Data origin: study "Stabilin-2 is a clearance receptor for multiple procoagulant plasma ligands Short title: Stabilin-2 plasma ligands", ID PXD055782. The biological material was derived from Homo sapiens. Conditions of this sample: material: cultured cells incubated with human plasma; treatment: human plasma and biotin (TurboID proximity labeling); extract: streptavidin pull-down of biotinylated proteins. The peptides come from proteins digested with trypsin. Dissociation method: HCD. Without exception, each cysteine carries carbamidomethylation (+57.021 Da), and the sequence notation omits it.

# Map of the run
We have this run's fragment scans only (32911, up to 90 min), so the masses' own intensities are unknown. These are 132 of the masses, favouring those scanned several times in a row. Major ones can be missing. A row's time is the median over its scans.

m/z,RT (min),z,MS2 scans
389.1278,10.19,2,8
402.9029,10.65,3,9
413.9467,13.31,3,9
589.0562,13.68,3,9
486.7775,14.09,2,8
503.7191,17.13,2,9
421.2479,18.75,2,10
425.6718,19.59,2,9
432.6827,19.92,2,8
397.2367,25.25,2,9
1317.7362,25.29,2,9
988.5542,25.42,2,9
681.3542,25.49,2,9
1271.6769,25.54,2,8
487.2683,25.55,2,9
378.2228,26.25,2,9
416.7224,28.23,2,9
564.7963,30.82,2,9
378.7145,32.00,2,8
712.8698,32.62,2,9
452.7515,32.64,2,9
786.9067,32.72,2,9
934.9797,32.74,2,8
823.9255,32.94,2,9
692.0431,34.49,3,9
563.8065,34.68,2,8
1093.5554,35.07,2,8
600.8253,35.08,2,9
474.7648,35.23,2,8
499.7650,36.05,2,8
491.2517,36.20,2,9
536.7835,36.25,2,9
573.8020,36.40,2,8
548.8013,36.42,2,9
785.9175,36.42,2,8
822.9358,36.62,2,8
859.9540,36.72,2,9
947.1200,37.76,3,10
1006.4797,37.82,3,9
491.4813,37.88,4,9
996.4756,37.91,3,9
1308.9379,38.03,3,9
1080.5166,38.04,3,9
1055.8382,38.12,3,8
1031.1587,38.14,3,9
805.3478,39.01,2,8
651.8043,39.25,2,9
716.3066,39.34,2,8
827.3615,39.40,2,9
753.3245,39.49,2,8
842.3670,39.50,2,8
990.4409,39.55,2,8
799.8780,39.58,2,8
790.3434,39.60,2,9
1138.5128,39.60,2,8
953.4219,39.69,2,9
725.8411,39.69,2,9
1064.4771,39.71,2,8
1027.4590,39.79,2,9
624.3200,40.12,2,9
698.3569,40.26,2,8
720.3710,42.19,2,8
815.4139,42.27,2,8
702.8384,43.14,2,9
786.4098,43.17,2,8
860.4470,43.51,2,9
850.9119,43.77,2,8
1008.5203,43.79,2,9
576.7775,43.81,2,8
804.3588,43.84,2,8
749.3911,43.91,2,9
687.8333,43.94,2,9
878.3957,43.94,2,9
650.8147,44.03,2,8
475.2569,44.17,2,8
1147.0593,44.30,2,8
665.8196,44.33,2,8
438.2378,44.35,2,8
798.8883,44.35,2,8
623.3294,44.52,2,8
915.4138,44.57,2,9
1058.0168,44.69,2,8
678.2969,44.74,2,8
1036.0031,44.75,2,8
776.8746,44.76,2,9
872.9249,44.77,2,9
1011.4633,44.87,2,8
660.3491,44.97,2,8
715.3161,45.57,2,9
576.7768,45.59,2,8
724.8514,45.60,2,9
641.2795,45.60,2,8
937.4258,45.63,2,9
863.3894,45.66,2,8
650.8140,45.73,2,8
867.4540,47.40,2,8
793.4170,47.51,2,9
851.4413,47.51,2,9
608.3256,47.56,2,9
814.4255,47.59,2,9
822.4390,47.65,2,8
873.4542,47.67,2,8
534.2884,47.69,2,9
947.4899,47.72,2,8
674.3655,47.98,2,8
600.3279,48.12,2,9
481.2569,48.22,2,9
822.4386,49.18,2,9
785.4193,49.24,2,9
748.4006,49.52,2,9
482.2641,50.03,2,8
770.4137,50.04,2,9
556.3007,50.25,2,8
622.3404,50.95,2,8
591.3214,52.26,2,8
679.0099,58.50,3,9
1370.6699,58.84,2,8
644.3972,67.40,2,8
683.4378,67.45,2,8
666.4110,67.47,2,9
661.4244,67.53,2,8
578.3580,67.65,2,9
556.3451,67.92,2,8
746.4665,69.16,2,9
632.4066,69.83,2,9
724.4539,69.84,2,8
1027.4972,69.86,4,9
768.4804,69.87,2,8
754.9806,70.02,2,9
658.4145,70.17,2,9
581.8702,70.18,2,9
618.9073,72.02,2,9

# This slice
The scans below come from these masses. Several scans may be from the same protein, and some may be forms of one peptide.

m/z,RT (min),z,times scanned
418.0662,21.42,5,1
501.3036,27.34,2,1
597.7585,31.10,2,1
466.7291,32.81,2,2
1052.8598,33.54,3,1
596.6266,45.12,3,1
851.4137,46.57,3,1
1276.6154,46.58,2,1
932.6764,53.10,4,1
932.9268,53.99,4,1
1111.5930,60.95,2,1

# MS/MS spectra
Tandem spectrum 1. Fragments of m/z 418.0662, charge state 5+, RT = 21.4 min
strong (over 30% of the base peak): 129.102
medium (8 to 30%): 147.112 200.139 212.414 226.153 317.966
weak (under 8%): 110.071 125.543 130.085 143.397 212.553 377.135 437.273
Ion assignments: 110.071 immonium H; 129.102 y_1-18; 130.085 y_1-17; 147.112 y_1
Ranked matches: {"KLIPITIIKQVIQNVTHK": "45%", "something unlisted": "55%"}

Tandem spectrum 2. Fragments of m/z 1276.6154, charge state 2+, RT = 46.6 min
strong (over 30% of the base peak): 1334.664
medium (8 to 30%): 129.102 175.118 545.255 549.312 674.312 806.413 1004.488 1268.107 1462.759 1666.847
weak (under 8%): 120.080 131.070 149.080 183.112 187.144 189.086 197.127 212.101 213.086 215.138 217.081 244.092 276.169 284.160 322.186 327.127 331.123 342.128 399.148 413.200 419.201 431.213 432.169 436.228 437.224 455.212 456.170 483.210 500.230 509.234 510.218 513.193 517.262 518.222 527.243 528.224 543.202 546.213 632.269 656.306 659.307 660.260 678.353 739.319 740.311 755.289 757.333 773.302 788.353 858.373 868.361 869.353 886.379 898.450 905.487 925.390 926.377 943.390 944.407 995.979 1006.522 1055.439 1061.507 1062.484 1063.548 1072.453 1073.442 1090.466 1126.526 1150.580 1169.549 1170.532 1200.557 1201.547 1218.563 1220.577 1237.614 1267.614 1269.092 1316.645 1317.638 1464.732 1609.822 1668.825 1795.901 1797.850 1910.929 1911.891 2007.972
Ion assignments: 120.080 immonium F; 175.118 y_1; 187.144 a_2; 189.086 TS internal; 197.127 b_2-18; 212.101 NP internal; 213.086 PD internal; 215.138 b_2; 217.081 SE internal; 244.092 EN internal; 276.169 FK internal; 284.160 b_3-18; 322.186 y_2; 327.127 NPD internal; 331.123 SEN internal; 342.128 PDE internal; 399.148 PDEG internal; 413.200 b_4-18; 419.201 y_3-17; 431.213 b_4; 432.169 TSEN internal; 436.228 y_3; 456.170 ENPD internal; 517.262 a_5; 527.243 b_5-18; 528.224 b_5-17; 545.255 b_5; 546.213 PDEGF internal; 549.312 y_4; 674.312 PDEGFK internal; 678.353 y_5; 739.319 b_7-18; 740.311 b_7-17; 757.333 b_7; 806.413 y_6; 868.361 b_8-18; 869.353 b_8-17; 886.379 b_8; 898.450 y_16^2+; 905.487 y_7; 925.390 b_9-18; 926.377 b_9-17; 943.390 b_9; 995.979 y_18-17^2+; 1004.488 y_18^2+; 1006.522 y_8; 1061.507 y_19^2+; 1063.548 y_9; 1072.453 b_10-18; 1073.442 b_10-17; 1090.466 b_10; 1150.580 y_10; 1169.549 y_21^2+; 1200.557 b_11-18; 1218.563 b_11; 1220.577 y_11-17; 1237.614 y_11; 1267.614 p-18^2+; 1268.107 p-17^2+; 1316.645 y_12-18; 1317.638 y_12-17; 1334.664 y_12; 1462.759 y_13; 1609.822 y_14; 1666.847 y_15; 1795.901 y_16; 1910.929 y_17; 2007.972 y_18
Ranked matches: {"ITSENPDEGFKPSSGTVQELNFR": "99%"}

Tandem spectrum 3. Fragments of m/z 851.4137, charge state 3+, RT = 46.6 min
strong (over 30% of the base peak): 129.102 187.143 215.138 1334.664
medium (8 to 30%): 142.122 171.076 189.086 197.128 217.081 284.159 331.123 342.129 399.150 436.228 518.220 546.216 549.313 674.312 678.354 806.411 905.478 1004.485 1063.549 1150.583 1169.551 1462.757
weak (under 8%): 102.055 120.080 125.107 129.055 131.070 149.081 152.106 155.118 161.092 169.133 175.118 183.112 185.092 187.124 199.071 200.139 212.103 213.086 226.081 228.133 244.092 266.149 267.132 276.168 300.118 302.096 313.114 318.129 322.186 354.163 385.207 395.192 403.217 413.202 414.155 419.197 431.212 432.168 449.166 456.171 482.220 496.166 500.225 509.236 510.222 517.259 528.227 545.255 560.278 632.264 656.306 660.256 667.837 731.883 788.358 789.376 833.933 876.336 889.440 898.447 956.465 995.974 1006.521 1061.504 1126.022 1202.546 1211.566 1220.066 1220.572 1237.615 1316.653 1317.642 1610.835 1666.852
Same neutral mass as scan 2, in a different charge state and at about the same time. Recurring here: scan 2's y_11, y_12, y_13, y_15, y_16^2+, y_18^2+, y_19^2+ and y_21^2+.
Ion assignments: 102.055 immonium E; 120.080 immonium F; 161.092 TS-28 internal; 171.076 TS-18 internal; 175.118 y_1; 185.092 PS internal; 187.143 a_2; 189.086 TS internal; 197.128 b_2-18; 199.071 SE-18 internal; 200.139 VQ-28 internal; 212.103 NP internal; 213.086 PD internal; 215.138 b_2; 217.081 SE internal; 226.081 EN-18 internal; 228.133 VQ internal; 244.092 EN internal; 276.168 FK internal; 284.159 b_3-18; 300.118 TSE-18 internal; 302.096 DEG internal; 313.114 SEN-18 internal; 318.129 TSE internal; 322.186 y_2; 331.123 SEN internal; 342.129 PDE internal; 395.192 y_6-17^2+; 399.150 PDEG internal; 403.217 a_4; 413.202 b_4-18; 419.197 y_3-17; 431.212 b_4; 432.168 TSEN internal; 436.228 y_3; 449.166 DEGF internal; 456.171 ENPD internal; 517.259 a_5; 528.227 b_5-17; 545.255 b_5; 546.216 PDEGF internal; 549.313 y_4; 667.837 y_12^2+; 674.312 PDEGFK internal; 678.354 y_5; 731.883 y_13^2+; 789.376 y_6-17; 806.411 y_6; 833.933 y_15^2+; 889.440 y_16-18^2+; 898.447 y_16^2+; 905.478 y_7; 995.974 y_18-17^2+; 1004.485 y_18^2+; 1006.521 y_8; 1061.504 y_19^2+; 1063.549 y_9; 1126.022 y_20^2+; 1150.583 y_10; 1169.551 y_21^2+; 1211.566 y_22-17^2+; 1220.066 y_22^2+; 1220.572 y_11-17; 1237.615 y_11; 1316.653 y_12-18; 1317.642 y_12-17; 1334.664 y_12; 1462.757 y_13; 1666.852 y_15
Ranked matches: {"ITSENPDEGFKPSSGTVQELNFR": "99%"}

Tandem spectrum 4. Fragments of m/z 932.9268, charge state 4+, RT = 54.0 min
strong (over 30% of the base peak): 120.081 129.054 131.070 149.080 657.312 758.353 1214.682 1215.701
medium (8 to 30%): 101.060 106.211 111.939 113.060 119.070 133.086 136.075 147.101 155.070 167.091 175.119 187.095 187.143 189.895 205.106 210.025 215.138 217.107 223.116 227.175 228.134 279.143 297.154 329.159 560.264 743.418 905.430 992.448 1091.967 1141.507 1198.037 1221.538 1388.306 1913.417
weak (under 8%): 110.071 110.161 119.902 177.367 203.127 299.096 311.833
Ion assignments: 110.071 immonium H; 120.081 immonium F; 136.075 immonium Y; 175.119 y_1; 329.159 y_5^2+; 560.264 y_4; 657.312 y_5; 758.353 y_6; 905.430 y_7; 992.448 y_8; 1091.967 b_20^2+; 1141.507 b_21^2+; 1198.037 b_22^2+; 1221.538 y_10
Ranked matches: {"MSFSSN[+0.9840]LNHYGM[+15.9949]THVASVSDVLLDNSFTPPCQR": "35%", "M[+15.9949]SFSSNLN[+0.9840]HYGMTHVASVSDVLLDNSFTPPCQR": "20%", "M[+15.9949]SFSSN[+0.9840]LNHYGMTHVASVSDVLLDNSFTPPCQR": "20%", "something unlisted": "25%"}

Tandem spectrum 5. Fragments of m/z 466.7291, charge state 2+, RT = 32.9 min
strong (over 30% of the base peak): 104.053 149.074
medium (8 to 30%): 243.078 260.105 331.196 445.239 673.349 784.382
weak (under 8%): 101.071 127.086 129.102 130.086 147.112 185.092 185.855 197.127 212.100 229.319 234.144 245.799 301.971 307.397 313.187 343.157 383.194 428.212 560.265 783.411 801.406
Ion assignments: 101.071 immonium Q; 104.053 immonium M; 129.102 y_1-18; 130.086 y_1-17; 147.112 y_1; 185.092 PS internal; 212.100 NP internal; 234.144 y_2; 243.078 b_2-17; 260.105 b_2; 313.187 y_3-18; 331.196 y_3; 343.157 LDN internal; 428.212 y_4-17; 445.239 y_4; 560.265 y_5; 673.349 y_6; 784.382 y_7-17; 801.406 y_7
Ranked matches: {"MQLDNPSK": "99%"}

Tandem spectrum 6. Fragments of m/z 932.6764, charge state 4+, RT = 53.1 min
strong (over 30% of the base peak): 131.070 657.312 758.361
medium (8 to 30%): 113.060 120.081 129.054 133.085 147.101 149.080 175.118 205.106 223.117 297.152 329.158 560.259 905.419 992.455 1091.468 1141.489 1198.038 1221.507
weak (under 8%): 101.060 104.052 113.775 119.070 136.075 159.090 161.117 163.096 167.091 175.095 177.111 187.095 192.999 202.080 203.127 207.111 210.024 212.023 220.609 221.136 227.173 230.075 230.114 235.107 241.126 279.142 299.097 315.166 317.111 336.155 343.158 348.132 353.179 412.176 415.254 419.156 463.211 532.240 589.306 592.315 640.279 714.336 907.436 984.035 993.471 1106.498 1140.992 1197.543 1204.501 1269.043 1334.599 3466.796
Ion assignments: 104.052 immonium M; 120.081 immonium F; 136.075 immonium Y; 175.118 y_1; 202.080 SN internal; 207.111 SF-28 internal; 227.173 LL internal; 230.075 DN internal; 235.107 SF internal; 297.152 SNL-18 internal; 315.166 SNL internal; 329.158 y_5^2+; 336.155 SFT internal; 343.158 LDN internal; 348.132 b_3-18; 463.211 y_3; 560.259 y_4; 640.279 y_5-17; 657.312 y_5; 758.361 y_6; 905.419 y_7; 992.455 y_8; 1091.468 b_20^2+; 1106.498 y_9; 1140.992 b_21^2+; 1141.489 b_21^2+ 13C; 1197.543 b_22^2+; 1198.038 b_22^2+ 13C; 1204.501 y_10-17; 1221.507 y_10; 1334.599 y_11
Ranked matches: {"MSFSSNLNHYGM[+15.9949]THVASVSDVLLDNSFTPPCQR": "80%", "M[+15.9949]SFSSNLNHYGMTHVASVSDVLLDNSFTPPCQR": "5%"}

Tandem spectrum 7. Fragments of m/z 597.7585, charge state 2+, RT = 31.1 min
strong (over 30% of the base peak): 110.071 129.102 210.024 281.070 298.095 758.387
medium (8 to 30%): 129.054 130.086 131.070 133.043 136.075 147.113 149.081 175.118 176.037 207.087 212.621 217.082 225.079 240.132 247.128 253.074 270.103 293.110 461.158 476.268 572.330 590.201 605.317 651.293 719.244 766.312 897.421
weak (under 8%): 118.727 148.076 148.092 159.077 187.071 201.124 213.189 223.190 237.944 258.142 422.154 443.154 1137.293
Ion assignments: 110.071 immonium H; 133.043 a_1; 136.075 immonium Y; 247.128 y_2; 270.103 a_2; 298.095 b_2; 422.154 YEE internal; 443.154 b_3-18; 461.158 b_3; 476.268 y_4; 590.201 b_4; 605.317 y_5; 719.244 b_5; 897.421 y_7
Ranked matches: {"CHYEEKTDL": "99%"}

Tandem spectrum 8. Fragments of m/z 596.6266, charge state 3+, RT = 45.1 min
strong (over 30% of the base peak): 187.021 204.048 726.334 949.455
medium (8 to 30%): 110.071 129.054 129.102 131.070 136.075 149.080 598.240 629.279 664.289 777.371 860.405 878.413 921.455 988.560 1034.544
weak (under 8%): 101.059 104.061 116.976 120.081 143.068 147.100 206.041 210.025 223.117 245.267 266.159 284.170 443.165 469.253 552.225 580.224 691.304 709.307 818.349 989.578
Ion assignments: 110.071 immonium H; 120.081 immonium F; 129.102 y_1-18; 266.159 y_2-18; 284.170 y_2; 469.253 y_4; 629.279 y_5; 664.289 b_5; 709.307 y_6-17; 726.334 y_6; 777.371 b_6; 860.405 b_7-18; 878.413 b_7; 921.455 a_8; 949.455 b_8
Ranked matches: {"MRNFDLTAIPCANHK": "99%"}

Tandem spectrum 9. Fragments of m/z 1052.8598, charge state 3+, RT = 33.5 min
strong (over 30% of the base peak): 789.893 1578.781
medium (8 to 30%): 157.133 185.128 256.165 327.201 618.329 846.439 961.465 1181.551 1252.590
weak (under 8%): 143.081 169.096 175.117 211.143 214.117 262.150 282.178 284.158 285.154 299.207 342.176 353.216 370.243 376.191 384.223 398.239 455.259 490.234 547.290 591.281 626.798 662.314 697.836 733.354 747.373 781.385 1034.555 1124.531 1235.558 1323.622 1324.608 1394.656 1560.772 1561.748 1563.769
Ion assignments: nothing assigned
Ranked matches: none found

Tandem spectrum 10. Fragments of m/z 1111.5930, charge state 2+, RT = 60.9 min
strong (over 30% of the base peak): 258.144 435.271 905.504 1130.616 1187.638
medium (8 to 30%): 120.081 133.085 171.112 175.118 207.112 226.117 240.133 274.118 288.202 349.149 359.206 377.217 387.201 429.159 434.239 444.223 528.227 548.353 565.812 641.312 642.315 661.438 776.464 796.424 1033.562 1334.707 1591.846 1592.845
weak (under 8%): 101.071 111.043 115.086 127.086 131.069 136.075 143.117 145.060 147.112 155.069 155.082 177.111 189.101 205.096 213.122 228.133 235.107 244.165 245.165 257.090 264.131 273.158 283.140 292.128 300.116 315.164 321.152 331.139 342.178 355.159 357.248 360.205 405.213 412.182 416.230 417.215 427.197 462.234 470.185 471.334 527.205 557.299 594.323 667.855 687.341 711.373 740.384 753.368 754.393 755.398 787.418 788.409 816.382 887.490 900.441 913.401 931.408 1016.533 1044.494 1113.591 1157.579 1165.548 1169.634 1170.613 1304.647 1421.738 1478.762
Ion assignments: 101.071 immonium Q; 120.081 immonium F; 143.117 a_2; 171.112 b_2; 175.118 y_1; 240.133 b_3-18; 258.144 b_3; 377.217 a_4; 387.201 b_4-18; 405.213 b_4; 434.239 a_5; 444.223 b_5-18; 462.234 b_5; 557.299 y_5-18; 687.341 b_7; 787.418 b_14^2+; 816.382 b_8; 913.401 b_9-18; 931.408 b_9; 1016.533 y_18-17^2+; 1044.494 b_10; 1157.579 b_11; 1304.647 b_12
Ranked matches: {"IGSFGPQEDLLFLRASELAR via the M+3 peak": "99%"}

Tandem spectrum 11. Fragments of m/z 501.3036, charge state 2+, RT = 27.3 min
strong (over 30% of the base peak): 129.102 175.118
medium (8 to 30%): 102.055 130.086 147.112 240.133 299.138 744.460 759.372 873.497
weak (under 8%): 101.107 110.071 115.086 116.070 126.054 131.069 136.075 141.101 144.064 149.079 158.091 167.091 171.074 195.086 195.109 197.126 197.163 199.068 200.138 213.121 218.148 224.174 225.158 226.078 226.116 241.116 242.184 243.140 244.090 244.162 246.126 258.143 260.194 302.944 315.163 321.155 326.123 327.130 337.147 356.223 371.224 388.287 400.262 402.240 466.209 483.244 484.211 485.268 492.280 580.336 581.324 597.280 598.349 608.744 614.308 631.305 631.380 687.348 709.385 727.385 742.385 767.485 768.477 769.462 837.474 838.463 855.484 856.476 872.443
Ion assignments: 101.107 a_1; 102.055 immonium E; 129.102 y_1-18; 130.086 y_1-17; 147.112 y_1; 240.133 b_2-18; 241.116 b_2-17; 242.184 y_2-18; 258.143 b_2; 260.194 y_2; 371.224 b_3; 388.287 y_3; 483.244 b_4-17; 485.268 LENK internal; 597.280 b_5-17; 614.308 b_5; 631.380 y_5; 744.460 y_6; 837.474 b_7-18; 838.463 b_7-17; 855.484 b_7; 856.476 y_7-17; 873.497 y_7
Ranked matches: {"KELENKLK": "99%"}

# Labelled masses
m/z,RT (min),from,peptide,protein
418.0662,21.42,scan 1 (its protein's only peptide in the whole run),KLIPITIIKQVIQNVTHK (only a guess),"ABI3BP, if the peptide is right (rests on one peptide)"
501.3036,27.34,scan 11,KELENKLK,ACACA
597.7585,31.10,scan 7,CHYEEKTDL,PLA2G12A
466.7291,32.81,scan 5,MQLDNPSK,ACACA
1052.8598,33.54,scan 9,unknown,-
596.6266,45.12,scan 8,MRNFDLTAIPCANHK,ACACA
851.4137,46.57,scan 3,ITSENPDEGFKPSSGTVQELNFR,ACACA (or a close relative)
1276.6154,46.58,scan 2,ITSENPDEGFKPSSGTVQELNFR,ACACA (or a close relative)
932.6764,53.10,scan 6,MSFSSNLNHYGM[+15.9949]THVASVSDVLLDNSFTPPCQR (site uncertain),ACACA
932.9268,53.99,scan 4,MSFSSN[+0.9840]LNHYGM[+15.9949]THVASVSDVLLDNSFTPPCQR (only a guess),"ACACA, if the peptide is right"
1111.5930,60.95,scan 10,IGSFGPQEDLLFLRASELAR via the M+3 peak,ACACA

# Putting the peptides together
- Scans 2, 3, 5, 6, 8, 10 and 11: 6 peptides of Acetyl-CoA carboxylase 1 (ACACA, Q13085). These scans cover residues 510-532, 818-825, 1200-1232, 1386-1400, 1688-1707 and 2162-2169 of its 2346 residues. 1 of the peptides could also come from a close relative. Scan 4 may belong here too.